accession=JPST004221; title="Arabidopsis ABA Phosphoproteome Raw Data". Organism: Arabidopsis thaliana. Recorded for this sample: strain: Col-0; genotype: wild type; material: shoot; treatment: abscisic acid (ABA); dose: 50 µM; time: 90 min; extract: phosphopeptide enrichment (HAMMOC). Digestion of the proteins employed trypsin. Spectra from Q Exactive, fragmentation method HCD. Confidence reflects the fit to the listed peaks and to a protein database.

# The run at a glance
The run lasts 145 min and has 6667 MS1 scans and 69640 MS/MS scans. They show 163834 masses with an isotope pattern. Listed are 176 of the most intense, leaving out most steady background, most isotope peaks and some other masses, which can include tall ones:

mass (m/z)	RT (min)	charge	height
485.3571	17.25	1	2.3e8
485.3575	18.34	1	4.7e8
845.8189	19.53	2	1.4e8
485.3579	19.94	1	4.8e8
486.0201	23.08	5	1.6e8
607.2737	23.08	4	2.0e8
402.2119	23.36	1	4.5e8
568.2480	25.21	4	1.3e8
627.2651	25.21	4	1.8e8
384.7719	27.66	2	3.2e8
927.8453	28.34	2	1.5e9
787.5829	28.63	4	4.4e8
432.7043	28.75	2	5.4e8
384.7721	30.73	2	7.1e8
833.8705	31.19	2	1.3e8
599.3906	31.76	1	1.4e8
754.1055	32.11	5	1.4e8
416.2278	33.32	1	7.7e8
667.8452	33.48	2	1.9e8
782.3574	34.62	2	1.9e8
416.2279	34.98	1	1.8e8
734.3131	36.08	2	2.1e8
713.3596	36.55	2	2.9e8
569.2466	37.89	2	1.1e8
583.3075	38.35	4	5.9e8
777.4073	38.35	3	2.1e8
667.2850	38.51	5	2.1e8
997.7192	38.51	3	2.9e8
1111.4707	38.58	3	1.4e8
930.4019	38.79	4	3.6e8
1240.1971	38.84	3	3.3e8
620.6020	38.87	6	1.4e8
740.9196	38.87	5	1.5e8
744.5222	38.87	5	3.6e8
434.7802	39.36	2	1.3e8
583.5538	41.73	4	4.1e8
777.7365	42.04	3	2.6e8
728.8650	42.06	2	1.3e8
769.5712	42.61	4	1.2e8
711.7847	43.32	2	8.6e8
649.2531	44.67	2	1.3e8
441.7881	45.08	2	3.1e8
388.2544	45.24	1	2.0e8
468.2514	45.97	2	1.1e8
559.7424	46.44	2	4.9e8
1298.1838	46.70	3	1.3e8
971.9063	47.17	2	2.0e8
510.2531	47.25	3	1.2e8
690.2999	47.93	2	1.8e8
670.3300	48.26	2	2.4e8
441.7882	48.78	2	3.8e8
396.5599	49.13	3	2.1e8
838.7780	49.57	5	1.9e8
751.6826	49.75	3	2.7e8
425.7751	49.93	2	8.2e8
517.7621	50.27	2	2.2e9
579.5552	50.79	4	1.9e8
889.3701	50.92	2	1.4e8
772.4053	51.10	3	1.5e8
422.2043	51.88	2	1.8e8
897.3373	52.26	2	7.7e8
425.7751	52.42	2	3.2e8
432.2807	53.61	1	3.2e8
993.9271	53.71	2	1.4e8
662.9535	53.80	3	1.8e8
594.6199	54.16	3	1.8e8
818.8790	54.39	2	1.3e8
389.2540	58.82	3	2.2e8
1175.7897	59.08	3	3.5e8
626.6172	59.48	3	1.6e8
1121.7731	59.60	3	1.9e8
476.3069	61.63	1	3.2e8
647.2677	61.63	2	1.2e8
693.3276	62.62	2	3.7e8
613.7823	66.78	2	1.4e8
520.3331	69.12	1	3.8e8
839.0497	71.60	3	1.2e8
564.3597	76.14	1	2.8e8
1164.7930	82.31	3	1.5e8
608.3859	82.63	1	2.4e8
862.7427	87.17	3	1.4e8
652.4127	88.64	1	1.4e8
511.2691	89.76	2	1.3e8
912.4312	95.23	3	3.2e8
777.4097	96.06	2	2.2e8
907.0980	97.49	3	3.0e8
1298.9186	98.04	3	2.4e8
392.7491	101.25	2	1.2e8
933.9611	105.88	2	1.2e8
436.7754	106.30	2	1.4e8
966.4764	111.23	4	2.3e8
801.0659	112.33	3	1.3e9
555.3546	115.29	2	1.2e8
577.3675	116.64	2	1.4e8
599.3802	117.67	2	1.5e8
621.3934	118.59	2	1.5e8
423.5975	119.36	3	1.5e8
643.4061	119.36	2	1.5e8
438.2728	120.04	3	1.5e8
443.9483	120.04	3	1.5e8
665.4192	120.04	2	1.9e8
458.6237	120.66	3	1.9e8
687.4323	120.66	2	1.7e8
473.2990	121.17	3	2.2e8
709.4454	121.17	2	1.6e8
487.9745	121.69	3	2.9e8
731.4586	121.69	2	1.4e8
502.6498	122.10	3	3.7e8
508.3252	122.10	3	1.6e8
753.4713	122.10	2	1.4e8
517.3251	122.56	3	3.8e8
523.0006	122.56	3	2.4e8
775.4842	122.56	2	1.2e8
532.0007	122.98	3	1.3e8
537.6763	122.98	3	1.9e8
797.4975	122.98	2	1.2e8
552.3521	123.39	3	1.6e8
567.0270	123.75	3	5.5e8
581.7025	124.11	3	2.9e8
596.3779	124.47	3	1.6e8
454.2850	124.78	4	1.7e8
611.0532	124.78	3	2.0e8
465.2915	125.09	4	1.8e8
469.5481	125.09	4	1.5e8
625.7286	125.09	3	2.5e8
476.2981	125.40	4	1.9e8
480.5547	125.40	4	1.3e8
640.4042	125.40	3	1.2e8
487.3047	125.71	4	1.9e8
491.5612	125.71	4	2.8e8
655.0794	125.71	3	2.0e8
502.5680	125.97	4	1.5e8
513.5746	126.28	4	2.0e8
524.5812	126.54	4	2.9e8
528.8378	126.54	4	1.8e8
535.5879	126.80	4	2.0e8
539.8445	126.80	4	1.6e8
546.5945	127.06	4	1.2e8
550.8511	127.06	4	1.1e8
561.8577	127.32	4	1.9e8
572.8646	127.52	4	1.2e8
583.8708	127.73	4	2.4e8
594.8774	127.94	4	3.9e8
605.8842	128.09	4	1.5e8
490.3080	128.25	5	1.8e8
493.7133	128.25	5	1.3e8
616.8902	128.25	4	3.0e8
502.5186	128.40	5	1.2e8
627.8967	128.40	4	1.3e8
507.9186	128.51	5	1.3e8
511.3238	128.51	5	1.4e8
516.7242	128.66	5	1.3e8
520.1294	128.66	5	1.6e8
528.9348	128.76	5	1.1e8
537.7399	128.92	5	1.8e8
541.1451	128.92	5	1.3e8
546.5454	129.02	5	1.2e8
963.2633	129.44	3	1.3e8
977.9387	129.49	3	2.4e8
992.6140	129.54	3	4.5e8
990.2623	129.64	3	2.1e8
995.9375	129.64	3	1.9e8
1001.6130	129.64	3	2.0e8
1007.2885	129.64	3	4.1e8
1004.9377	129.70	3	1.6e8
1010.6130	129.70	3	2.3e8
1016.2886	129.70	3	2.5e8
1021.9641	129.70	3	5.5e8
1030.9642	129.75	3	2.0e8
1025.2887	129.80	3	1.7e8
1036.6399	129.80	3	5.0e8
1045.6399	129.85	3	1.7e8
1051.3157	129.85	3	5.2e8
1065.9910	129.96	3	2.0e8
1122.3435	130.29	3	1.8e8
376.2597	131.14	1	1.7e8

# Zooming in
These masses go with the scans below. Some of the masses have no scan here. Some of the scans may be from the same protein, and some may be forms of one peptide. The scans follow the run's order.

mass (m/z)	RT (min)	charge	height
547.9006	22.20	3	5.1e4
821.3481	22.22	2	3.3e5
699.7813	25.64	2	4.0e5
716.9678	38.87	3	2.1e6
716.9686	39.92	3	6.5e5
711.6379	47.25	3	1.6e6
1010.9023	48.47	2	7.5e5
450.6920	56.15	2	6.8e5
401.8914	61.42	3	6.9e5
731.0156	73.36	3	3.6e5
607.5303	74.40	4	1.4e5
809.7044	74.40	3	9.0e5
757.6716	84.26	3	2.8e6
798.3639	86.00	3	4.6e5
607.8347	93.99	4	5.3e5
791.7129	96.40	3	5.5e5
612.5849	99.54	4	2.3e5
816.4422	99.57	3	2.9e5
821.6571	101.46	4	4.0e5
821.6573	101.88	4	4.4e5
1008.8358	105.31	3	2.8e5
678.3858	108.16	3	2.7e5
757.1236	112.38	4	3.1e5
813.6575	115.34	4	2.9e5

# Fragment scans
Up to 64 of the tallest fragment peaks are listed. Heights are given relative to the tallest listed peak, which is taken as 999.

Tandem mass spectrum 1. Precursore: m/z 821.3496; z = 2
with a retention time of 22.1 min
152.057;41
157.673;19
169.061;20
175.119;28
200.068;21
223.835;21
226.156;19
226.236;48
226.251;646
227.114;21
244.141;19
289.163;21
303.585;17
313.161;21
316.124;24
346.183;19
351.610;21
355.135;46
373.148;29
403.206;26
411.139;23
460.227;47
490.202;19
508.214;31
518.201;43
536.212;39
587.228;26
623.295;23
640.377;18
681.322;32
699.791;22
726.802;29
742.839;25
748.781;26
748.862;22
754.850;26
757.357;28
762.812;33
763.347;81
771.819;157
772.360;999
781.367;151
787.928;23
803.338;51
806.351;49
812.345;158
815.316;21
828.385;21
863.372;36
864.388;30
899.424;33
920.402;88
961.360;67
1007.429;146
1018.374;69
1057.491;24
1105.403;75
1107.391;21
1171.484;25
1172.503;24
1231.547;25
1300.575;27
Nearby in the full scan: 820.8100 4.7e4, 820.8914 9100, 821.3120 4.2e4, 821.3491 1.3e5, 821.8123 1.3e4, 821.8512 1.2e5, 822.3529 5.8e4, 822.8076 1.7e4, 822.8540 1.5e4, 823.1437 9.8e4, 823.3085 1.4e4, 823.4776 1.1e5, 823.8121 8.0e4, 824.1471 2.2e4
Annotation: 175.119 y1, 681.322 y7, 828.385 y8, 899.424 y9, 1057.491 y11, 1231.547 y13, 244.141 b2, 411.139 b3, 1300.575 y14-H3PO4, 227.114 b2-NH3, 313.161 b3-H3PO4, 772.360 precursor-H3PO4^2+, 812.345 precursor-H2O^2+
First choice: SRS(+79.97)SSSAAFSSSASSR
Chance of being right: 85%

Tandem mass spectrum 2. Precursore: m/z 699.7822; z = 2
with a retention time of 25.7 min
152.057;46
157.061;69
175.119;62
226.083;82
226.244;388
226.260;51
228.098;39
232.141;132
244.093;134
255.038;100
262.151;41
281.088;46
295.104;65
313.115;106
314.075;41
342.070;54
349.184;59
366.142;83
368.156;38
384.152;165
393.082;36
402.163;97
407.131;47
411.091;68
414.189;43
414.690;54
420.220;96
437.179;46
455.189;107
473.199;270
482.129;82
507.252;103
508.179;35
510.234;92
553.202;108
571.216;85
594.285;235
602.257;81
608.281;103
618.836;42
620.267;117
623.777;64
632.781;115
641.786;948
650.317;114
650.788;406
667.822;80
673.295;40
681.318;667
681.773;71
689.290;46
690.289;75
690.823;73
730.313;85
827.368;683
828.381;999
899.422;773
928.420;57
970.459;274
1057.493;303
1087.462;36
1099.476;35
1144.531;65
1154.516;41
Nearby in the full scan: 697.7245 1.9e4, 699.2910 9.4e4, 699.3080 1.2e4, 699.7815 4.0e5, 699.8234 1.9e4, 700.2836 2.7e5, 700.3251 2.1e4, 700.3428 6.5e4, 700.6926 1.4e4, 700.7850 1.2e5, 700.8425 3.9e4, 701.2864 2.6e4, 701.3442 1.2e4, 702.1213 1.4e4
Against scan 1, this peptide measures about 243.13 Da lighter. The peaks in common include that scan's y1, y7, y8, y9 and y11.
Annotation: 175.119 y1, 262.151 y2, 349.184 y3, 420.220 y4, 507.252 y5, 594.285 y6, 681.318 y7, 828.381 y8, 899.422 y9, 970.459 y10, 1057.493 y11, 1144.531 y12, 255.038 b2, 342.070 b3, 157.061 b2-H3PO4, 244.093 b3-H3PO4, 411.091 b4-H2O, 402.163 b5-H3PO4, 482.129 b5-H2O, 473.199 b6-H3PO4, 620.267 b7-H3PO4, 314.075 a3, 650.788 precursor-H3PO4^2+
First choice: SS(+79.97)SSAAFSSSASSR
Chance of being right: 50%
Also possible: S(+79.97)SSSAAFSSSASSR (confidence 50%)
The site of the modification is ambiguous.

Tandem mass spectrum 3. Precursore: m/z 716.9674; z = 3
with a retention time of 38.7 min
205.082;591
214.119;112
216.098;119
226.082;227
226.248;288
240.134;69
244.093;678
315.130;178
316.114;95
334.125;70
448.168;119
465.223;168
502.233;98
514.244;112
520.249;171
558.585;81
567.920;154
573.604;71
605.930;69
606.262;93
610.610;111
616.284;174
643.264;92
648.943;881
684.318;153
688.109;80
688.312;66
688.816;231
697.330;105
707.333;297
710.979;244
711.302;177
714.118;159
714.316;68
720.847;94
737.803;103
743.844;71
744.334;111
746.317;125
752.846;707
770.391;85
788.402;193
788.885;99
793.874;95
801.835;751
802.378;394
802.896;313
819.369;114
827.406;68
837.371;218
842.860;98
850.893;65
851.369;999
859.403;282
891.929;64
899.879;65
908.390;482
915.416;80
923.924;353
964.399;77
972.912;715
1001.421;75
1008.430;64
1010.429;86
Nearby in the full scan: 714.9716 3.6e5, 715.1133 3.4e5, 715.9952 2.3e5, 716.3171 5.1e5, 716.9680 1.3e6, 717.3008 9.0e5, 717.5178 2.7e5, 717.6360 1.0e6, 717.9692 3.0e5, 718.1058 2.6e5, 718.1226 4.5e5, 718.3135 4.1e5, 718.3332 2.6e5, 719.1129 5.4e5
Annotation: 205.082 y2, 334.125 y3, 448.168 y4, 788.402 b6, 737.803 b12^2+, 801.835 b13^2+, 851.369 b14^2+, 908.390 b15^2+, 972.912 b16^2+, 1008.430 b17^2+, 316.114 y3-H2O, 770.391 b6-H2O, 688.816 b12-H3PO4^2+, 752.846 b13-H3PO4^2+, 802.378 b14-H3PO4^2+, 842.860 b14-NH3^2+, 859.403 b15-H3PO4^2+, 899.879 b15-NH3^2+, 923.924 b16-H3PO4^2+, 964.399 b16-NH3^2+, 214.119 int VN, 216.098 int EN-CO, 226.082 int EN-H2O, 244.093 int EN, 315.130 int NEA
First choice: KM(+15.99)ENLRPYSGS(+79.97)DQVNEAD
Chance of being right: 55%
Also possible: KM(+15.99)ENLRPYS(+79.97)GSDQVNEAD (confidence 35%)
The site of the modification is ambiguous.

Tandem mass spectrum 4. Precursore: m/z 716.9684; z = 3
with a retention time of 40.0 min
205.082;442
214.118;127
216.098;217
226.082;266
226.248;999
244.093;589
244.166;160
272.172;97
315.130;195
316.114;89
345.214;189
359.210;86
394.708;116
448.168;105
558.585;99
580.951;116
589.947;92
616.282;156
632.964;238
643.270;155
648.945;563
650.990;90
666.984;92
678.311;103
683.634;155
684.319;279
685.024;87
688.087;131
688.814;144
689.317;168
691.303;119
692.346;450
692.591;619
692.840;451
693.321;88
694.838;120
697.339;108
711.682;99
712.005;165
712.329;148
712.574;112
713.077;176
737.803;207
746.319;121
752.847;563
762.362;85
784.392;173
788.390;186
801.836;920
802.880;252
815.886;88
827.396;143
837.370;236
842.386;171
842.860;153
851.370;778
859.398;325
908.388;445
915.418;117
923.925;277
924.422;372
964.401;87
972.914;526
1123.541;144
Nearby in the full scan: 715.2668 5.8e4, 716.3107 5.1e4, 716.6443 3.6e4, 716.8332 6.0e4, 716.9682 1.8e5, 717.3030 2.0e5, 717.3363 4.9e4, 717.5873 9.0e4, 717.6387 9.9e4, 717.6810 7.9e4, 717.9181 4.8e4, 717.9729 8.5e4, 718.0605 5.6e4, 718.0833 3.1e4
Annotation: 205.082 y2, 448.168 y4, 394.708 b6^2+, 737.803 b12^2+, 801.836 b13^2+, 851.370 b14^2+, 908.388 b15^2+, 972.914 b16^2+, 316.114 y3-H2O, 688.814 b12-H3PO4^2+, 752.847 b13-H3PO4^2+, 842.860 b14-NH3^2+, 859.398 b15-H3PO4^2+, 923.925 b16-H3PO4^2+, 964.401 b16-NH3^2+, 315.130 int NEA, 689.317 b12-H3PO4^2+ 13C, 924.422 b16-H3PO4^2+ 13C
First choice: KM(+15.99)ENLRPYSGS(+79.97)DQVNEAD
Chance of being right: 55%
Also possible: KM(+15.99)ENLRPYS(+79.97)GSDQVNEAD (confidence 35%)
The site of the modification is ambiguous.

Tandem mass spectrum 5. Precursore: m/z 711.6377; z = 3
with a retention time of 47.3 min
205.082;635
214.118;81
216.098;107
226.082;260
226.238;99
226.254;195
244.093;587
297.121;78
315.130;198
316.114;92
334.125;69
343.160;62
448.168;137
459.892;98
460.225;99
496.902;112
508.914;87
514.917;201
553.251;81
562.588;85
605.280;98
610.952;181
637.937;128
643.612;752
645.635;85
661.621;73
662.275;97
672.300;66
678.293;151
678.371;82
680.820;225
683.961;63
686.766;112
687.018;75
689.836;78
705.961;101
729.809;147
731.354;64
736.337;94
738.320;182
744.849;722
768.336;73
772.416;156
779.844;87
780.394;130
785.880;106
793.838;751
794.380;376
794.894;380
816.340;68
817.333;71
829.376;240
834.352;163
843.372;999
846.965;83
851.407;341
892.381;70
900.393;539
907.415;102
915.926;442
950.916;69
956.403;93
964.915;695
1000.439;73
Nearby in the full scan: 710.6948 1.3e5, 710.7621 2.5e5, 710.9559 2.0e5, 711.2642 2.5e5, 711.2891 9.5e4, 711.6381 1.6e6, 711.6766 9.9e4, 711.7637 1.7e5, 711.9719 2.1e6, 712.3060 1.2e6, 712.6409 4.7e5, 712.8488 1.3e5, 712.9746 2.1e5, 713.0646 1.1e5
Annotation: 205.082 y2, 334.125 y3, 448.168 y4, 772.416 b6, 672.300 b11^2+, 729.809 b12^2+, 793.838 b13^2+, 843.372 b14^2+, 900.393 b15^2+, 964.915 b16^2+, 1000.439 b17^2+, 316.114 y3-H2O, 680.820 b12-H3PO4^2+, 744.849 b13-H3PO4^2+, 794.380 b14-H3PO4^2+, 851.407 b15-H3PO4^2+, 915.926 b16-H3PO4^2+, 956.403 b16-NH3^2+, 705.961 precursor-NH3^3+, 214.118 int VN, 216.098 int EN-CO, 226.082 int EN-H2O, 244.093 int EN, 297.121 int NEA-H2O, 315.130 int NEA, 343.160 int DQV
First choice: KMENLRPYSGS(+79.97)DQVNEAD
Chance of being right: 50%
Also possible: KMENLRPYS(+79.97)GSDQVNEAD (confidence 40%)
The site of the modification is ambiguous.

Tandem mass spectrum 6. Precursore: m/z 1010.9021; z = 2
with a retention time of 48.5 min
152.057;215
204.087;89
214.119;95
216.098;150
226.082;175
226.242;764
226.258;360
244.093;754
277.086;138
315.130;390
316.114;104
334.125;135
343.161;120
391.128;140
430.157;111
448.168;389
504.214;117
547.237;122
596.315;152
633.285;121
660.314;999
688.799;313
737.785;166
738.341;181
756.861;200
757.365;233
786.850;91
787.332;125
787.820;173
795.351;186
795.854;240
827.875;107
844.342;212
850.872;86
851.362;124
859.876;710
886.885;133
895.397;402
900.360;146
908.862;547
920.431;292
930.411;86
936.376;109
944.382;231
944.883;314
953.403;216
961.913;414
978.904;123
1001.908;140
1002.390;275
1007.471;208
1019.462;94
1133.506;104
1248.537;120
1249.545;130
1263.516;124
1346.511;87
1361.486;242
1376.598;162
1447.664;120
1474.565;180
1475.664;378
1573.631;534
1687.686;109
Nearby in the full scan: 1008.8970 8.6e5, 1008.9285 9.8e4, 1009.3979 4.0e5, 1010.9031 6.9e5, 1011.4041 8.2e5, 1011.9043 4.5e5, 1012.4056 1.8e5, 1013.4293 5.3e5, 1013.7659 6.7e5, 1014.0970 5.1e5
Annotation: 334.125 y3, 448.168 y4, 547.237 y5, 1361.486 y12, 277.086 b2, 391.128 b3, 504.214 b4, 660.314 b5, 757.365 b6, 920.431 b7, 1007.471 b8, 1346.511 b11, 1474.565 b12, 737.785 b12^2+, 1573.631 b13, 787.332 b13^2+, 1687.686 b14, 844.342 b14^2+, 908.862 b15^2+, 944.382 b16^2+, 316.114 y3-H2O, 430.157 y4-H2O, 1263.516 y12-H3PO4, 596.315 b5-CH4SO, 1133.506 b10-H3PO4, 1248.537 b11-H3PO4, 1376.598 b12-H3PO4, 688.799 b12-H3PO4^2+, 1475.664 b13-H3PO4, 738.341 b13-H3PO4^2+, 795.351 b14-H3PO4^2+, 859.876 b15-H3PO4^2+, 900.360 b15-NH3^2+, 895.397 b16-H3PO4^2+, 961.913 precursor-H3PO4^2+, 978.904 precursor-CH4SO^2+, 1001.908 precursor-H2O^2+, 1002.390 precursor-NH3^2+, 214.119 int VN, 216.098 int EN-CO, 226.082 int EN-H2O, 244.093 int EN, 315.130 int NEA, 343.161 int DQV, 795.854 b14-H3PO4^2+ 13C, 944.883 b16^2+ 13C, 1249.545 b11-H3PO4 13C
First choice: M(+15.99)ENLRPYSGS(+79.97)DQVNEAD
Chance of being right: 80%
Also possible: M(+15.99)ENLRPYS(+79.97)GSDQVNEAD (confidence 20%)
The site of the modification is ambiguous.

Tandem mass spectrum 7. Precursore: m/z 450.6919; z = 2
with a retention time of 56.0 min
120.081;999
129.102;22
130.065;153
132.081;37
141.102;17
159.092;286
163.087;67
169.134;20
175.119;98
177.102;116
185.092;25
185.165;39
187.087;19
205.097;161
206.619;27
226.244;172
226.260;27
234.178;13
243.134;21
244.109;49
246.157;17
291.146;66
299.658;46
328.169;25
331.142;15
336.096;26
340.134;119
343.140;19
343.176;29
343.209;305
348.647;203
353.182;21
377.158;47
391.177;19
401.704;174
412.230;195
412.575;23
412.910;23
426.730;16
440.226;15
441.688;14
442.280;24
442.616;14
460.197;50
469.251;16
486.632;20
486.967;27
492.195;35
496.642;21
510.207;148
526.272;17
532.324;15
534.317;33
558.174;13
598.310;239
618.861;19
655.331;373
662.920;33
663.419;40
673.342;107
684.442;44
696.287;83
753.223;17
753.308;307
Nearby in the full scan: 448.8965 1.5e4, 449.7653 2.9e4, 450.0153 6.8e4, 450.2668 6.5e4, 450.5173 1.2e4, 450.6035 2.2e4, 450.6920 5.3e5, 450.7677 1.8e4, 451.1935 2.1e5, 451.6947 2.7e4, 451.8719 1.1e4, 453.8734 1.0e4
Annotation: 175.119 y1, 246.157 y2, 343.209 y3, 510.207 y4, 696.287 y5, 348.647 y5^2+, 753.308 y6, 377.158 y6^2+, 205.097 b2, 391.177 b3, 558.174 b4, 412.230 y4-H3PO4, 492.195 y4-H2O, 206.619 y4-H3PO4^2+, 598.310 y5-H3PO4, 299.658 y5-H3PO4^2+, 340.134 y5-NH3^2+, 655.331 y6-H3PO4, 328.169 y6-H3PO4^2+, 187.087 b2-H2O, 460.197 b4-H3PO4, 177.102 a2, 401.704 precursor-H3PO4^2+, 441.688 precursor-H2O^2+, 244.109 int GW, 336.096 int S(+79.97)PA, 120.081 imm. F, 159.092 imm. W
First choice: FGWS(+79.97)PAR
Chance of being right: 99%

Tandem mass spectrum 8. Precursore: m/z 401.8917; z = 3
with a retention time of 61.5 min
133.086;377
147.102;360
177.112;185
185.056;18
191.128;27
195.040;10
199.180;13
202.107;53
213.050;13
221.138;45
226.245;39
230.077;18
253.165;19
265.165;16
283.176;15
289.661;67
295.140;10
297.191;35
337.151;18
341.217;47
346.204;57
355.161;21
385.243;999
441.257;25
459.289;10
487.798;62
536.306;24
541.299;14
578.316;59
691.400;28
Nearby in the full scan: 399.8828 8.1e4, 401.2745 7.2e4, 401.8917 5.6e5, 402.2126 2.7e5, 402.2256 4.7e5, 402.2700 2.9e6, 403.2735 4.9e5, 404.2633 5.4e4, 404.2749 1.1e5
Annotation: none made
First choice: unknown

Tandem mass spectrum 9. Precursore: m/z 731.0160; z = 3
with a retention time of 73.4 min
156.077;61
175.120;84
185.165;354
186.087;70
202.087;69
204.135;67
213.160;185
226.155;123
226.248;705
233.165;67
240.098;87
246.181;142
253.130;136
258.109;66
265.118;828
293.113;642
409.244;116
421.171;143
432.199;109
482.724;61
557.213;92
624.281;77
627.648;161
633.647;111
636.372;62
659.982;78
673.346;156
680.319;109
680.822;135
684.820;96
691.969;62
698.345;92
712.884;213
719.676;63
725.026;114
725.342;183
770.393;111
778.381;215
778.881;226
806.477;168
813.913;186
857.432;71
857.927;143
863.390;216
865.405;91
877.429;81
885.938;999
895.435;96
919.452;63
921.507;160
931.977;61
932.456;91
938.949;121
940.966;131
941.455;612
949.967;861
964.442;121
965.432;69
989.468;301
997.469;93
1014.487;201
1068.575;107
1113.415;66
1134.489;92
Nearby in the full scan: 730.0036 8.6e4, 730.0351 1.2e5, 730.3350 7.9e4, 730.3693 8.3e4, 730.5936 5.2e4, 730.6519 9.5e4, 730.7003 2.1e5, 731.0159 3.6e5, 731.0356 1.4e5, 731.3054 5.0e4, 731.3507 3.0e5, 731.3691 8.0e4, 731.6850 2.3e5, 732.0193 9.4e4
Annotation: 246.181 y2, 409.244 y3, 636.372 y5, 806.477 y7, 921.507 y8, 1068.575 y9, 712.884 y13^2+, 770.393 y14^2+, 813.913 y15^2+, 857.432 y16^2+, 885.938 y17^2+, 949.967 y18^2+, 633.647 y18^3+, 1014.487 y19^2+, 293.113 b2, 421.171 b3, 877.429 y17-NH3^2+, 940.966 y18-H2O^2+, 941.455 y18-NH3^2+, 265.118 a2, 725.342 precursor-NH3^3+, 186.087 int QG, 240.098 int EQ-H2O, 258.109 int EQ, 857.927 y16^2+ 13C
First choice: YEQGSSDGGNKFDGLNLYVK
Chance of being right: 99%

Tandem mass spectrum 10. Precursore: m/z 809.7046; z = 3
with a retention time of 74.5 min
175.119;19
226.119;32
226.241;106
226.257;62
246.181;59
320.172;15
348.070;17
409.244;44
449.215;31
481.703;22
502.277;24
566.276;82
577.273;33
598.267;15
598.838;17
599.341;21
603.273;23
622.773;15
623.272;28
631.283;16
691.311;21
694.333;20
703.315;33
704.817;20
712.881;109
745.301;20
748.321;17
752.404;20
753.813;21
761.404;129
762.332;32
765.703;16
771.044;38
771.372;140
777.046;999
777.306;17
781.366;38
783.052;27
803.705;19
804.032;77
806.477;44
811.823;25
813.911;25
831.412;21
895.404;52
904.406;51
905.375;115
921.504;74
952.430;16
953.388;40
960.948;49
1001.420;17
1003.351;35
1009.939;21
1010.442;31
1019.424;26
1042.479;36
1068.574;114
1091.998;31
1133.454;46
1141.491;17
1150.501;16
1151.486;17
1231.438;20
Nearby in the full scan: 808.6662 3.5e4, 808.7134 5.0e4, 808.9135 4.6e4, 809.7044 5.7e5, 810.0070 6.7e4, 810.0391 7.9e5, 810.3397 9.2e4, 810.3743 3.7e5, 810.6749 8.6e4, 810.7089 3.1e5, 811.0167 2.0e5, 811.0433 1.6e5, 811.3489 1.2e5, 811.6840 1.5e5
Against scan 9, this peptide measures about 236.07 Da heavier. Shared peaks include scan 9's y2, y3, y7, y8, y9, y13^2+ and y15^2+.
Annotation: 246.181 y2, 409.244 y3, 806.477 y7, 921.504 y8, 1068.574 y9, 598.838 y10^2+, 712.881 y13^2+, 813.911 y15^2+, 320.172 b2, 449.215 b3, 577.273 b4, 1003.351 b8, 1231.438 b11, 953.388 b17^2+, 1009.939 b18^2+, 703.315 b6-H3PO4, 905.375 b8-H3PO4, 481.703 b9-H3PO4^2+, 1019.424 b10-H3PO4, 1133.454 b11-H3PO4, 631.283 b12-H3PO4^2+, 704.817 b13-H3PO4^2+, 762.332 b14-H3PO4^2+, 904.406 b17-H3PO4^2+, 960.948 b18-H3PO4^2+, 1001.420 b18-NH3^2+, 1042.479 b19-H3PO4^2+, 777.046 precursor-H3PO4^3+, 803.705 precursor-H2O^3+, 804.032 precursor-NH3^3+, 599.341 y10^2+ 13C, 1010.442 b18^2+ 13C
First choice: RYEQGS(+79.97)SDGGNKFDGLNLYVK
Chance of being right: 95%

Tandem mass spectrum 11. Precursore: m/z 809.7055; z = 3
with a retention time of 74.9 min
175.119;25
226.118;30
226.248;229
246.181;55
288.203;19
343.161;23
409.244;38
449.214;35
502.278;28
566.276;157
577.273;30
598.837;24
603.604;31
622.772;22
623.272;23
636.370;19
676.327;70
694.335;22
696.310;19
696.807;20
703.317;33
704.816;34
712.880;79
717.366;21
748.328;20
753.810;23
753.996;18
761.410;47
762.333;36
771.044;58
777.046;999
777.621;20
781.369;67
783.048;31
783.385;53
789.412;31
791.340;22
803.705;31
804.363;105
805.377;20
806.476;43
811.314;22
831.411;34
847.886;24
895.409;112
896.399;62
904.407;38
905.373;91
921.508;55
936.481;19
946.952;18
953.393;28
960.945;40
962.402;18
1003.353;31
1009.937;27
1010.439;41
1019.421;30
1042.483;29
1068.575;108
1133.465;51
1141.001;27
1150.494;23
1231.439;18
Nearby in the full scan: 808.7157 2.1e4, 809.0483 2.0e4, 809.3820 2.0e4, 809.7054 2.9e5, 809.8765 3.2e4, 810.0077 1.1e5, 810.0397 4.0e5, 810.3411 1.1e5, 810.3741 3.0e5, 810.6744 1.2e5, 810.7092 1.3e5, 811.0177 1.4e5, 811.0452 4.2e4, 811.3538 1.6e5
The same precursor as scan 10 and at about the same time. The peaks in common include scan 10's b18^2+, y2, y3, y7, y8, y9, y10^2+ and y13^2+.
Annotation: 246.181 y2, 409.244 y3, 636.370 y5, 806.476 y7, 921.508 y8, 1068.575 y9, 598.837 y10^2+, 712.880 y13^2+, 449.214 b3, 577.273 b4, 1003.353 b8, 1231.439 b11, 753.810 b13^2+, 811.314 b14^2+, 953.393 b17^2+, 1009.937 b18^2+, 1141.001 b20^2+, 703.317 b6-H3PO4, 905.373 b8-H3PO4, 962.402 b9-H3PO4, 1019.421 b10-H3PO4, 1133.465 b11-H3PO4, 704.816 b13-H3PO4^2+, 762.333 b14-H3PO4^2+, 904.407 b17-H3PO4^2+, 960.945 b18-H3PO4^2+, 1042.483 b19-H3PO4^2+, 777.046 precursor-H3PO4^3+, 803.705 precursor-H2O^3+, 1010.439 b18^2+ 13C
First choice: RYEQGS(+79.97)SDGGNKFDGLNLYVK
Chance of being right: 75%
Also possible: RYEQGSS(+79.97)DGGNKFDGLNLYVK (confidence 25%)
The site of the modification is ambiguous.

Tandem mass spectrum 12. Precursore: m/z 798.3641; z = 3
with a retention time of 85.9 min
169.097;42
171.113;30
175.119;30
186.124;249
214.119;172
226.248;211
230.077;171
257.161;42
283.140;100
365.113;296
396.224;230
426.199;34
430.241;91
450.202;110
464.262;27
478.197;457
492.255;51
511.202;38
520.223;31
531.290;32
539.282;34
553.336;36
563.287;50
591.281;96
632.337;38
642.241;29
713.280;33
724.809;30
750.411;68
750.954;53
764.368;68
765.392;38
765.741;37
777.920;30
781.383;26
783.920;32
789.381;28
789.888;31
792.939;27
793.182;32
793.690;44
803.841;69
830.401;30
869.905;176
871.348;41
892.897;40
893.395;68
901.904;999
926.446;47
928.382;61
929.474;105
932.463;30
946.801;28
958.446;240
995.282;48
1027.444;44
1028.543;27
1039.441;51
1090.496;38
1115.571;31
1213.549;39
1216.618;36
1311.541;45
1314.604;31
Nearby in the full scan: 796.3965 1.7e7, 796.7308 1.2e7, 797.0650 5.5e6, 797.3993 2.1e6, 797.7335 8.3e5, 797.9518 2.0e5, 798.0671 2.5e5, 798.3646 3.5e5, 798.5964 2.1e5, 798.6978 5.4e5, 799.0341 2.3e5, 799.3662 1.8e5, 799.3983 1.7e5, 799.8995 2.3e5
Annotation: 511.202 y4, 642.241 y5, 713.280 y6, 871.348 y8, 1039.441 y10, 520.223 y10^2+, 1311.541 y13, 724.809 y14^2+, 803.841 y16^2+, 901.904 y18^2+, 958.446 y19^2+, 214.119 b2, 365.113 b3, 478.197 b4, 591.281 b5, 869.905 y18-CH4SO^2+, 892.897 y18-H2O^2+, 893.395 y18-NH3^2+, 926.446 y19-CH4SO^2+, 186.124 a2, 450.202 a4, 563.287 a5, 169.097 int PA, 283.140 int NPA, 492.255 int PVSAH
First choice: NVC(+47.98)IIPVSAHGTNPASAAMC(+57.02)GM(+15.99)K
Chance of being right: 80%
Also possible: NVC(+47.98)IIPVSAHGTNPASAAM(+15.99)C(+57.02)GMK (confidence 5%)
The site of the modification is ambiguous.

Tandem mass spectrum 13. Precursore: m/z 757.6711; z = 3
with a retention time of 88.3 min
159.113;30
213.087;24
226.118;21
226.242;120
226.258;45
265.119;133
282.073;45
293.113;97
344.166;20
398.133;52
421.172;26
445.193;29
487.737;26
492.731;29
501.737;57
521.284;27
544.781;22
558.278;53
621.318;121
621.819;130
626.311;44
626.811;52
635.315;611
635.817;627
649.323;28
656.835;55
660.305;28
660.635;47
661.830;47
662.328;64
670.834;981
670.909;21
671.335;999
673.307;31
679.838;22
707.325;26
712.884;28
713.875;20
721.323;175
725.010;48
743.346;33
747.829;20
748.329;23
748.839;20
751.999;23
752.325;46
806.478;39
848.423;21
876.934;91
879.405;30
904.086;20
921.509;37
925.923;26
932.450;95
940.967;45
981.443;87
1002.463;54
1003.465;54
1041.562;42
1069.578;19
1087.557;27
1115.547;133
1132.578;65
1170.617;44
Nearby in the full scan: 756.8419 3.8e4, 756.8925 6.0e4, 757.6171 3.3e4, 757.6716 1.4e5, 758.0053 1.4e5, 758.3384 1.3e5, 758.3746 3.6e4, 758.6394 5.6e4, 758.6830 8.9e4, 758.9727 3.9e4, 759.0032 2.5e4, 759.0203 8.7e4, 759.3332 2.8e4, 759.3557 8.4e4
Annotation: 806.478 y7, 921.509 y8, 712.884 y13^2+, 925.923 y17^2+, 660.305 y18^3+, 293.113 b2, 421.172 b3, 848.423 y16-H3PO4^2+, 876.934 y17-H3PO4^2+, 940.967 y18-H3PO4^2+, 981.443 y18-NH3^2+, 265.119 a2, 725.010 precursor-H3PO4^3+, 751.999 precursor-NH3^3+, 660.635 y18^3+ 13C
First choice: YEQGS(+79.97)SDGGNKFDGLNLYVK
Chance of being right: 50%
Also possible: YEQGSS(+79.97)DGGNKFDGLNLYVK (confidence 40%)
The site of the modification is ambiguous.

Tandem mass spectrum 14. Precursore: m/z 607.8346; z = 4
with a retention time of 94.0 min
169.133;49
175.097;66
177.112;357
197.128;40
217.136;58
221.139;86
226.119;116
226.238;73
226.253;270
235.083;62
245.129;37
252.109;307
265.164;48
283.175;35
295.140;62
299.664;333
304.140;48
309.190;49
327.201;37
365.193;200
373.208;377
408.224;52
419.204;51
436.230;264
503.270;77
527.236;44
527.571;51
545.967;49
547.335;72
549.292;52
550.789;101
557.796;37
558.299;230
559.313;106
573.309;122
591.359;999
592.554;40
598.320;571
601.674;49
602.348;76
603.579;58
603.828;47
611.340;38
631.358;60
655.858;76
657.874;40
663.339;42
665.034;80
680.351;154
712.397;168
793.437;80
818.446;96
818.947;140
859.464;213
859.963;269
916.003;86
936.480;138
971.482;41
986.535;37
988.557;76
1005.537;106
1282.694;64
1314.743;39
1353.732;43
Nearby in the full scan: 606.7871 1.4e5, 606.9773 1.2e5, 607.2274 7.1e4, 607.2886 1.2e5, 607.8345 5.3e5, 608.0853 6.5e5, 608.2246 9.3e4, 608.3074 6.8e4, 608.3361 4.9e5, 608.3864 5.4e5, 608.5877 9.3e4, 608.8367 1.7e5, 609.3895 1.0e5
Annotation: 373.208 y3, 598.320 y5, 299.664 y5^2+, 1005.537 y10, 503.270 y10^2+, 1314.743 y13, 657.874 y13^2+, 818.446 y16^2+, 545.967 y16^3+, 665.034 y19^3+, 252.109 b2, 365.193 b3, 436.230 b4, 680.351 b6, 793.437 b7, 557.796 b10^2+, 655.858 b12^2+, 712.397 b13^2+, 859.464 b17^2+, 573.309 b17^3+, 916.003 b18^2+, 235.083 b2-NH3, 419.204 b4-NH3, 603.579 precursor-NH3^4+, 169.133 int PV-CO, 197.128 int PV, 226.119 int PQ, 245.129 int PF, 295.140 int PT(-18.01)GG, 408.224 int PT(-18.01)GGI, 631.358 int PSHPVI, 603.828 precursor-NH3^4+ 13C, 818.947 y16^2+ 13C, 859.963 b17^2+ 13C
First choice: NHLAPFLPSHPVIPT(-18.01)GGIPQPEK
Chance of being right: 85%

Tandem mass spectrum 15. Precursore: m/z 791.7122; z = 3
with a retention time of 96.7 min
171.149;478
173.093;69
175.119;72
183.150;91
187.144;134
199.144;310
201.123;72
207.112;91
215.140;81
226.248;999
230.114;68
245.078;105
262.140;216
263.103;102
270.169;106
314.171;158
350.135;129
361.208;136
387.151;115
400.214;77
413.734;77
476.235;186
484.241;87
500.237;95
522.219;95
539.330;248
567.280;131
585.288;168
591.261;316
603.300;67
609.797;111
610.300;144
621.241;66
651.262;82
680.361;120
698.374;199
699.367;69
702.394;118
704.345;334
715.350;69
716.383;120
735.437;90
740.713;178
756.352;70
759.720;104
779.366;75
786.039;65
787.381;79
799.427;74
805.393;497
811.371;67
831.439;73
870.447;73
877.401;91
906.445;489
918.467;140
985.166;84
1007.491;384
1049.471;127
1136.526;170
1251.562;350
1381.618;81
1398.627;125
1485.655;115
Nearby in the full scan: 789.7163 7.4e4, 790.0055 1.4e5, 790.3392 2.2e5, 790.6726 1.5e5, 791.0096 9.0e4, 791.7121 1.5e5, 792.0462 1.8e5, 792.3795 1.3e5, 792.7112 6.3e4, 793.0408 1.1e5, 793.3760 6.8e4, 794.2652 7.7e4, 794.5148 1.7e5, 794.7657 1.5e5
Annotation: 262.140 y2, 361.208 y3, 476.235 y4, 591.261 y5, 704.345 y6, 805.393 y7, 906.445 y8, 1007.491 y9, 1136.526 y10, 1251.562 y11, 1398.627 y12, 1485.655 y13, 199.144 b2, 314.171 b3, 603.300 b6, 716.383 b7, 787.381 y7-H2O, 877.401 y16-NH3^2+, 484.241 b5-H2O, 585.288 b6-H2O, 698.374 b7-H2O, 799.427 b8-H2O, 171.149 a2, 786.039 precursor-NH3^3+, 173.093 int TA, 187.144 int TI-CO, 215.140 int TI, 245.078 int DE, 263.103 int FD, 350.135 int SFD
First choice: VVDSTTITASFDETTTLDDVDK
Chance of being right: 99%

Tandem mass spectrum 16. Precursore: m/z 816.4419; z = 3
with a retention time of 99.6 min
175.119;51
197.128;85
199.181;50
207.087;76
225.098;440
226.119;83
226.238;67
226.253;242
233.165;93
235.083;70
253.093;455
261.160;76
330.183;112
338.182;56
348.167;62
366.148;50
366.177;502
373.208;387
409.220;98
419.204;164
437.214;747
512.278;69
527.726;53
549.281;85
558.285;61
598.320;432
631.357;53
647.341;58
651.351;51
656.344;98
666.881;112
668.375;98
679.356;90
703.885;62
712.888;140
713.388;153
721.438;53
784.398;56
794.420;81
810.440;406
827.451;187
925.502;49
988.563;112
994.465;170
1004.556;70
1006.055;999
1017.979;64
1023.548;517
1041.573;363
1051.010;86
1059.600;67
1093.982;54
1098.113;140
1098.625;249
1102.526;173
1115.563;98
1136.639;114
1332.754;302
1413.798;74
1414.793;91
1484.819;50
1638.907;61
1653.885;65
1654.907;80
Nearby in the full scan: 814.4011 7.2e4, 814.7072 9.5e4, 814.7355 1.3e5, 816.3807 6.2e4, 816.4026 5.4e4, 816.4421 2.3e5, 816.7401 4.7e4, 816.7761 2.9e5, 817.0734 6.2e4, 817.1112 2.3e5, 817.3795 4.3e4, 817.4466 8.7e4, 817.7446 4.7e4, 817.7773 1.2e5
Against scan 14, this peptide measures about 18.99 Da heavier. The peaks in common include scan 14's y3 and y5. Moved by the same mass, divided by the ion's charge: scan 14's b18^2+ to 925.502.
Annotation: 373.208 y3, 598.320 y5, 1023.548 y10, 512.278 y10^2+, 1136.639 y11, 1332.754 y13, 666.881 y13^2+, 1653.885 y16, 827.451 y16^2+, 1006.055 y19^2+, 1041.573 y20^2+, 1098.113 y21^2+, 253.093 b2, 366.177 b3, 437.214 b4, 794.420 b7, 1115.563 b10, 558.285 b10^2+, 656.344 b12^2+, 712.888 b13^2+, 925.502 b18^2+, 235.083 b2-H2O, 348.167 b3-H2O, 419.204 b4-H2O, 549.281 b10-H2O^2+, 647.341 b12-H2O^2+, 703.885 b13-H2O^2+, 225.098 a2, 338.182 a3, 409.220 a4, 810.440 precursor-H2O^3+, 197.128 int PV, 226.119 int PQ, 233.165 int FL-CO, 261.160 int FL, 631.357 int PSHPVI, 679.356 int PFLPSH, 713.388 b13^2+ 13C
First choice: N(+0.98)HLAPFLPSHPVIPTGGIPQPEK
Chance of being right: 90%

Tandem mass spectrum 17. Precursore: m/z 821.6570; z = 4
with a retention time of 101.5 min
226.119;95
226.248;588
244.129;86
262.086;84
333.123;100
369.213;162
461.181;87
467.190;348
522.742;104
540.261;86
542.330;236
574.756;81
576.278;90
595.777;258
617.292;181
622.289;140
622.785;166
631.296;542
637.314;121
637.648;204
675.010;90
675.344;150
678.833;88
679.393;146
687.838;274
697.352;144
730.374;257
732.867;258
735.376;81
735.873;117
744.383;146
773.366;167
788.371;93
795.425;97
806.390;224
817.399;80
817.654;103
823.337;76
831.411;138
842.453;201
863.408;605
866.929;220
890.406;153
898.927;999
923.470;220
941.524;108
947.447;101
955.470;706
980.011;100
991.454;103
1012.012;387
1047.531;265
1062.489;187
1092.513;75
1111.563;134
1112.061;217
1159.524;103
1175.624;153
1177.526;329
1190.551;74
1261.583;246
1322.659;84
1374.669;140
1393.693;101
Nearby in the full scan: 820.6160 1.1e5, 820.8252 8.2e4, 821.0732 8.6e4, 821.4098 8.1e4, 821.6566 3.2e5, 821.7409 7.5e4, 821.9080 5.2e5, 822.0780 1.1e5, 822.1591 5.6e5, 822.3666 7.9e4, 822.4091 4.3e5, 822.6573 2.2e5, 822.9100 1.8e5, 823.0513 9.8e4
Annotation: 542.330 y6, 679.393 y7, 842.453 y8, 941.524 y9, 1175.624 y11, 1322.659 y12, 1393.693 y13, 697.352 y13^2+, 732.867 y14^2+, 806.390 y15^2+, 863.408 y16^2+, 898.927 y17^2+, 955.470 y18^2+, 637.314 y18^3+, 1012.012 y19^2+, 675.010 y19^3+, 1047.531 y20^2+, 1111.563 y21^2+, 244.129 b2, 617.292 b6, 730.374 b7, 890.406 b8, 991.454 b9, 1062.489 b10, 1190.551 b11, 595.777 b11^2+, 1261.583 b12, 631.296 b12^2+, 1374.669 b13, 687.838 b13^2+, 744.383 b14^2+, 831.411 y16-CH4SO^2+, 866.929 y17-CH4SO^2+, 923.470 y18-CH4SO^2+, 980.011 y19-CH4SO^2+, 226.119 b2-H2O, 522.742 b10-H2O^2+, 622.289 b12-H2O^2+, 622.785 b12-NH3^2+, 678.833 b13-H2O^2+, 735.376 b14-H2O^2+, 735.873 b14-NH3^2+, 817.399 precursor-NH3^4+, 262.086 int C(+57.02)T, 333.123 int C(+57.02)TA, 461.181 int C(+57.02)TAQ, 637.648 y18^3+ 13C, 675.344 y19^3+ 13C, 817.654 precursor-NH3^4+ 13C, 1112.061 y21^2+ 13C
First choice: DKATSNIC(+57.02)TAQALLANM(+15.99)AAM(+15.99)YAVYHGPAGLK
Chance of being right: 99%

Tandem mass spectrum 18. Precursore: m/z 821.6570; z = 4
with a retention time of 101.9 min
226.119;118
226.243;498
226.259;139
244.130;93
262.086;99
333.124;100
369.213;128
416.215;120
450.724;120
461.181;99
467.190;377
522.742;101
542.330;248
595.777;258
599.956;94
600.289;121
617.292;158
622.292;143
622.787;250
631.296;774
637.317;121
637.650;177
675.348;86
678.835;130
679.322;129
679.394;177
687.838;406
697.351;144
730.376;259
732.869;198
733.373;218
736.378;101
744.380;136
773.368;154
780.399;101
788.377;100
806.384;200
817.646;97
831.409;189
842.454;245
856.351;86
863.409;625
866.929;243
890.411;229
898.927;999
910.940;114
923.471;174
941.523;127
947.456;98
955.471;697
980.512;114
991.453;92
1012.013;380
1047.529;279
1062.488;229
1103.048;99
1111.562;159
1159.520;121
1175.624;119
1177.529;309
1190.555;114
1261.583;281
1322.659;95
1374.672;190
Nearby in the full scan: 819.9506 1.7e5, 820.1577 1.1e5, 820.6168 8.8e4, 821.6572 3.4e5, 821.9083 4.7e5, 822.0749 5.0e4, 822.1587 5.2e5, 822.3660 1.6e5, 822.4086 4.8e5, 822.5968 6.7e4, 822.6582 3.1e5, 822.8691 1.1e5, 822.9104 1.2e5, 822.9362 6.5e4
Same precursor as scan 17 and at about the same time. The peaks in common include scan 17's y15^2+, y16^2+, y17^2+, y18^2+, y18^3+, y19^2+, y20^2+ and y21^2+.
Annotation: 542.330 y6, 679.394 y7, 842.454 y8, 941.523 y9, 1175.624 y11, 1322.659 y12, 697.351 y13^2+, 732.869 y14^2+, 806.384 y15^2+, 863.409 y16^2+, 898.927 y17^2+, 955.471 y18^2+, 637.317 y18^3+, 1012.013 y19^2+, 1047.529 y20^2+, 1111.562 y21^2+, 244.130 b2, 416.215 b4, 617.292 b6, 730.376 b7, 890.411 b8, 991.453 b9, 1062.488 b10, 1190.555 b11, 595.777 b11^2+, 1261.583 b12, 631.296 b12^2+, 1374.672 b13, 687.838 b13^2+, 744.380 b14^2+, 831.409 y16-CH4SO^2+, 866.929 y17-CH4SO^2+, 923.471 y18-CH4SO^2+, 1103.048 y21-NH3^2+, 226.119 b2-H2O, 522.742 b10-H2O^2+, 622.292 b12-H2O^2+, 622.787 b12-NH3^2+, 678.835 b13-H2O^2+, 679.322 b13-NH3^2+, 262.086 int C(+57.02)T, 333.124 int C(+57.02)TA, 461.181 int C(+57.02)TAQ, 637.650 y18^3+ 13C, 733.373 y14^2+ 13C
First choice: DKATSNIC(+57.02)TAQALLANM(+15.99)AAM(+15.99)YAVYHGPAGLK
Chance of being right: 99%

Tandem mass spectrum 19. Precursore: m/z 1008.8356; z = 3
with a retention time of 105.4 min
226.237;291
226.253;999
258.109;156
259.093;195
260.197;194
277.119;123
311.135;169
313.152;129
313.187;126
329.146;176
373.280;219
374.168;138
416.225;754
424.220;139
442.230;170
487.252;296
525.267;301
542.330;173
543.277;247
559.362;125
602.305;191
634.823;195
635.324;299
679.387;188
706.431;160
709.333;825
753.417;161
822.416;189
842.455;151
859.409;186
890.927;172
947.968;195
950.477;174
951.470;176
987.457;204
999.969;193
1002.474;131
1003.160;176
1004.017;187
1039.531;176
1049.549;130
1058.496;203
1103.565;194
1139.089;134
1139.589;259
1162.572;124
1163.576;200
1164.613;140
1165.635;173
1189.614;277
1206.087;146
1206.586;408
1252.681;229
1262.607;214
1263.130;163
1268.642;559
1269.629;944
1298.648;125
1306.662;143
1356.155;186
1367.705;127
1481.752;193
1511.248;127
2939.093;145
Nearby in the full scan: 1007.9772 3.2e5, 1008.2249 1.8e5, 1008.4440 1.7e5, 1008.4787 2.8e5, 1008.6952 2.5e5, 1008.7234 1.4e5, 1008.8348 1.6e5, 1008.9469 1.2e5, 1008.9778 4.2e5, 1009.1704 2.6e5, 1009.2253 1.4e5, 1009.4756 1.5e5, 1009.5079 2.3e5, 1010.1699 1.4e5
Relative to scan 17, the neutral mass is about 259.11 Da lighter. The peaks in common include scan 17's y6, y7 and y8.
Annotation: 260.197 y2, 542.330 y6, 679.387 y7, 842.455 y8, 1306.662 y12, 890.927 y17^2+, 1004.017 y19^2+, 1039.531 y20^2+, 1103.565 y21^2+, 1139.089 y22^2+, 1189.614 y23^2+, 1269.629 y24^2+, 951.470 y27^3+, 374.168 b4, 487.252 b5, 1298.648 b13-NH3, 1003.160 precursor-NH3^3+, 313.187 int QAL, 1139.589 y22^2+ 13C
First choice: ATSNIC(+57.02)TAQALLANM(+15.99)AAMYAVYHGPAGLK
Chance of being right: 85%

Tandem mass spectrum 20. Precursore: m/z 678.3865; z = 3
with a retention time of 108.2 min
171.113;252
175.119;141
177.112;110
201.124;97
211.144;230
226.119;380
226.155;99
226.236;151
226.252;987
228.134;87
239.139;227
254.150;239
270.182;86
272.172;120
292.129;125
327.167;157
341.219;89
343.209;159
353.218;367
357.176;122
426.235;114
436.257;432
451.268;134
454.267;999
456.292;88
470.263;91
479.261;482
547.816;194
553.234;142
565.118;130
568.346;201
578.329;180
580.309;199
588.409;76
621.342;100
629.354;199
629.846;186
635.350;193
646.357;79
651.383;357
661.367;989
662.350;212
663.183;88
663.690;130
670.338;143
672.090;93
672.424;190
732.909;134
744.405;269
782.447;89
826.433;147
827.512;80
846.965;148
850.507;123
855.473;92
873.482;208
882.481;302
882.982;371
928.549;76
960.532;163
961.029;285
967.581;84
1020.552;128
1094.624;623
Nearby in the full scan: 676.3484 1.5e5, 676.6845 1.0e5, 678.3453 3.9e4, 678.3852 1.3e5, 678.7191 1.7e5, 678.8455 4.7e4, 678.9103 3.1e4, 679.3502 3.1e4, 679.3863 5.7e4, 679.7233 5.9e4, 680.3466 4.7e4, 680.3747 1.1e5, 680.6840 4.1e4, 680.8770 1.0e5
Annotation: 588.409 y5, 850.507 y7, 1094.624 y9, 547.816 y9^2+, 732.909 y12^2+, 782.447 y13^2+, 846.965 y14^2+, 882.481 y15^2+, 960.532 y17^2+, 171.113 b2, 270.182 b3, 341.219 b4, 470.263 b5, 826.433 b8, 873.482 y15-H2O^2+, 882.982 y15^2+ 13C, 961.029 y17^2+ 13C
First choice: LGVAEVQELPFFDTVKIK
Chance of being right: 99%

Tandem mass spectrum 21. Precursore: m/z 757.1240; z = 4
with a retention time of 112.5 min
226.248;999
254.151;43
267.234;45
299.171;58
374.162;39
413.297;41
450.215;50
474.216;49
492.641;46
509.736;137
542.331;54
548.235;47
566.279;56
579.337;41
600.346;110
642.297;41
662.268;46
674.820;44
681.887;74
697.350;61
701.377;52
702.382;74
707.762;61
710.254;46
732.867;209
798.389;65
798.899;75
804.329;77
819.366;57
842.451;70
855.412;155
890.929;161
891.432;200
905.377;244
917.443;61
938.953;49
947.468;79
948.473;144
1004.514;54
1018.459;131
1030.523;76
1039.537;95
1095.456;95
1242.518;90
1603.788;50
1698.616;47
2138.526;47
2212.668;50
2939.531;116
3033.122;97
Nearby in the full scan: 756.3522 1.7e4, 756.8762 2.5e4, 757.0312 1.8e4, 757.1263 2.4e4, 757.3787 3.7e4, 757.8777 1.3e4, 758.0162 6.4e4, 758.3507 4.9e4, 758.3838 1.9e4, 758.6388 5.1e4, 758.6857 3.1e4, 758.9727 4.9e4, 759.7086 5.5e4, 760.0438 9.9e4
Annotation: 542.331 y6, 842.451 y8, 697.350 y13^2+, 732.867 y14^2+, 798.389 y15^2+, 855.412 y16^2+, 890.929 y17^2+, 947.468 y18^2+, 1039.537 y20^2+, 374.162 b4, 819.366 b8, 1018.459 b10, 938.953 y18-NH3^2+, 299.171 int LAN, 891.432 y17^2+ 13C
First choice: ATSNIC(+57.02)TAQALLANMAAM(+15.99)YAVYHGPAGLK with an M+1 precursor
Chance of being right: 90%

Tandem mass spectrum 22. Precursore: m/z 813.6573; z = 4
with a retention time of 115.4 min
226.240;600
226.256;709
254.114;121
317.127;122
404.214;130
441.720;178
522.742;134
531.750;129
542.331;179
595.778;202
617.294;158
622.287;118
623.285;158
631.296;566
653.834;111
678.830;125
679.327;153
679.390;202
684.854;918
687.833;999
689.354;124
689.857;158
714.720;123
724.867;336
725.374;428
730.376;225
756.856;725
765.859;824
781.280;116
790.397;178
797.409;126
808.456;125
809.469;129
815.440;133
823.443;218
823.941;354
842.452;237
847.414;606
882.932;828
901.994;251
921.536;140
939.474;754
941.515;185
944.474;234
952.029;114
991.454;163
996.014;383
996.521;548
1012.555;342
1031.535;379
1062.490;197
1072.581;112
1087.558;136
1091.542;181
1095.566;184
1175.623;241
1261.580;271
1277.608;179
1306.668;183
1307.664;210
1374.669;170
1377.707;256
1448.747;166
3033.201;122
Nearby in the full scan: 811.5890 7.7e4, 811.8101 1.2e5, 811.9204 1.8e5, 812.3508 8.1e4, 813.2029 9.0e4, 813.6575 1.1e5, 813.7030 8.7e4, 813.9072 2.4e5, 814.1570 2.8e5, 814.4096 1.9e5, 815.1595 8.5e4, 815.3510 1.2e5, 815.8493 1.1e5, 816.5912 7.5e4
Relative to scan 17, this peptide measures about 32.00 Da lighter. The peaks in common include scan 17's b12^2+, b13, b13^2+, y6, y7, y8, y9 and y11. Moved by the same mass, divided by the ion's charge: that scan's y15^2+ to 790.397, y16^2+ to 847.414, y17^2+ to 882.932, y18^2+ to 939.474, y19^2+ to 996.014.
Annotation: 542.331 y6, 679.390 y7, 842.452 y8, 941.515 y9, 1012.555 y10, 1175.623 y11, 1306.668 y12, 653.834 y12^2+, 1377.707 y13, 689.354 y13^2+, 1448.747 y14, 724.867 y14^2+, 790.397 y15^2+, 847.414 y16^2+, 882.932 y17^2+, 939.474 y18^2+, 996.014 y19^2+, 1031.535 y20^2+, 1095.566 y21^2+, 617.294 b6, 730.376 b7, 991.454 b9, 1062.490 b10, 531.750 b10^2+, 595.778 b11^2+, 1261.580 b12, 631.296 b12^2+, 1374.669 b13, 687.833 b13^2+, 522.742 b10-H2O^2+, 622.287 b12-H2O^2+, 678.830 b13-H2O^2+, 679.327 b13-NH3^2+, 317.127 int ANM, 689.857 y13^2+ 13C, 725.374 y14^2+ 13C, 996.521 y19^2+ 13C, 1307.664 y12 13C
First choice: DKATSNIC(+57.02)TAQALLANMAAMYAVYHGPAGLK
Chance of being right: 99%

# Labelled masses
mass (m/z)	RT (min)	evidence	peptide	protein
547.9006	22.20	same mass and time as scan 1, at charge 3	SRS(+79.97)SSSAAFSSSASSR	hypothetical protein (A0A178WBF3)
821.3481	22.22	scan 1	SRS(+79.97)SSSAAFSSSASSR	hypothetical protein (A0A178WBF3)
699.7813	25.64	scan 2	SS(+79.97)SSAAFSSSASSR (site uncertain)	hypothetical protein (A0A178WBF3)
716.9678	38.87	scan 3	KM(+15.99)ENLRPYSGS(+79.97)DQVNEAD (site uncertain)	RKL1
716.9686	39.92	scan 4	KM(+15.99)ENLRPYSGS(+79.97)DQVNEAD (site uncertain)	RKL1
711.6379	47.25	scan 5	KMENLRPYSGS(+79.97)DQVNEAD (site uncertain)	RKL1
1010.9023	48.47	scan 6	M(+15.99)ENLRPYSGS(+79.97)DQVNEAD (site uncertain)	RKL1
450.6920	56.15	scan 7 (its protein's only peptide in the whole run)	FGWS(+79.97)PAR	AT3g18560/K24M9_5 (Q9LII3) (rests on one peptide)
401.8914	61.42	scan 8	not assigned	-
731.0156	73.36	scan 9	YEQGSSDGGNKFDGLNLYVK	PAB4
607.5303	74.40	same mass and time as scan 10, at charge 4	RYEQGS(+79.97)SDGGNKFDGLNLYVK	PAB4
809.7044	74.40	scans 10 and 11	RYEQGS(+79.97)SDGGNKFDGLNLYVK	PAB4
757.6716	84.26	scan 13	YEQGS(+79.97)SDGGNKFDGLNLYVK (site uncertain)	PAB4
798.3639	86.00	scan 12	NVC(+47.98)IIPVSAHGTNPASAAMC(+57.02)GM(+15.99)K (site uncertain)	GLDP1 (or a close relative)
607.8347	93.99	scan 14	NHLAPFLPSHPVIPT(-18.01)GGIPQPEK	GLDP1
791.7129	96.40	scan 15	VVDSTTITASFDETTTLDDVDK	GLDP1
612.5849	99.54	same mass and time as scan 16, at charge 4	N(+0.98)HLAPFLPSHPVIPTGGIPQPEK	GLDP1
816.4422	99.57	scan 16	N(+0.98)HLAPFLPSHPVIPTGGIPQPEK	GLDP1
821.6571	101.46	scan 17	DKATSNIC(+57.02)TAQALLANM(+15.99)AAM(+15.99)YAVYHGPAGLK	GLDP1
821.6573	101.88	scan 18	DKATSNIC(+57.02)TAQALLANM(+15.99)AAM(+15.99)YAVYHGPAGLK	GLDP1
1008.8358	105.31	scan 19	ATSNIC(+57.02)TAQALLANM(+15.99)AAMYAVYHGPAGLK	GLDP1
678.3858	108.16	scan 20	LGVAEVQELPFFDTVKIK	GLDP1
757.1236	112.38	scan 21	ATSNIC(+57.02)TAQALLANMAAM(+15.99)YAVYHGPAGLK with an M+1 precursor	GLDP1
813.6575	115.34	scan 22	DKATSNIC(+57.02)TAQALLANMAAMYAVYHGPAGLK	GLDP1

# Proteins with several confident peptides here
- Scans 1 and 2: 2 peptides of hypothetical protein (At1g10140, A0A178WBF3). These scans cover residues 52-67 of its 167 residues.
- Scans 3, 4, 5 and 6: 2 peptides of Probable inactive receptor kinase At1g48480 (RKL1, Q9LP77). These scans cover residues 638-655 of its 655 residues.
- Scans 9, 10, 11 and 13: 2 peptides of Polyadenylate-binding protein 4 (PAB4, O22173). These scans cover residues 313-333 of its 662 residues.
- Scans 12, 14, 15, 16, 17, 18, 19, 20, 21 and 22: 6 peptides of Glycine dehydrogenase (decarboxylating) 1, mitochondrial (GLDP1, Q94B78). These scans cover residues 395-425, 445-462, 482-503, 662-684 and 794-816 of its 1037 residues. 1 of the peptides could also come from a close relative.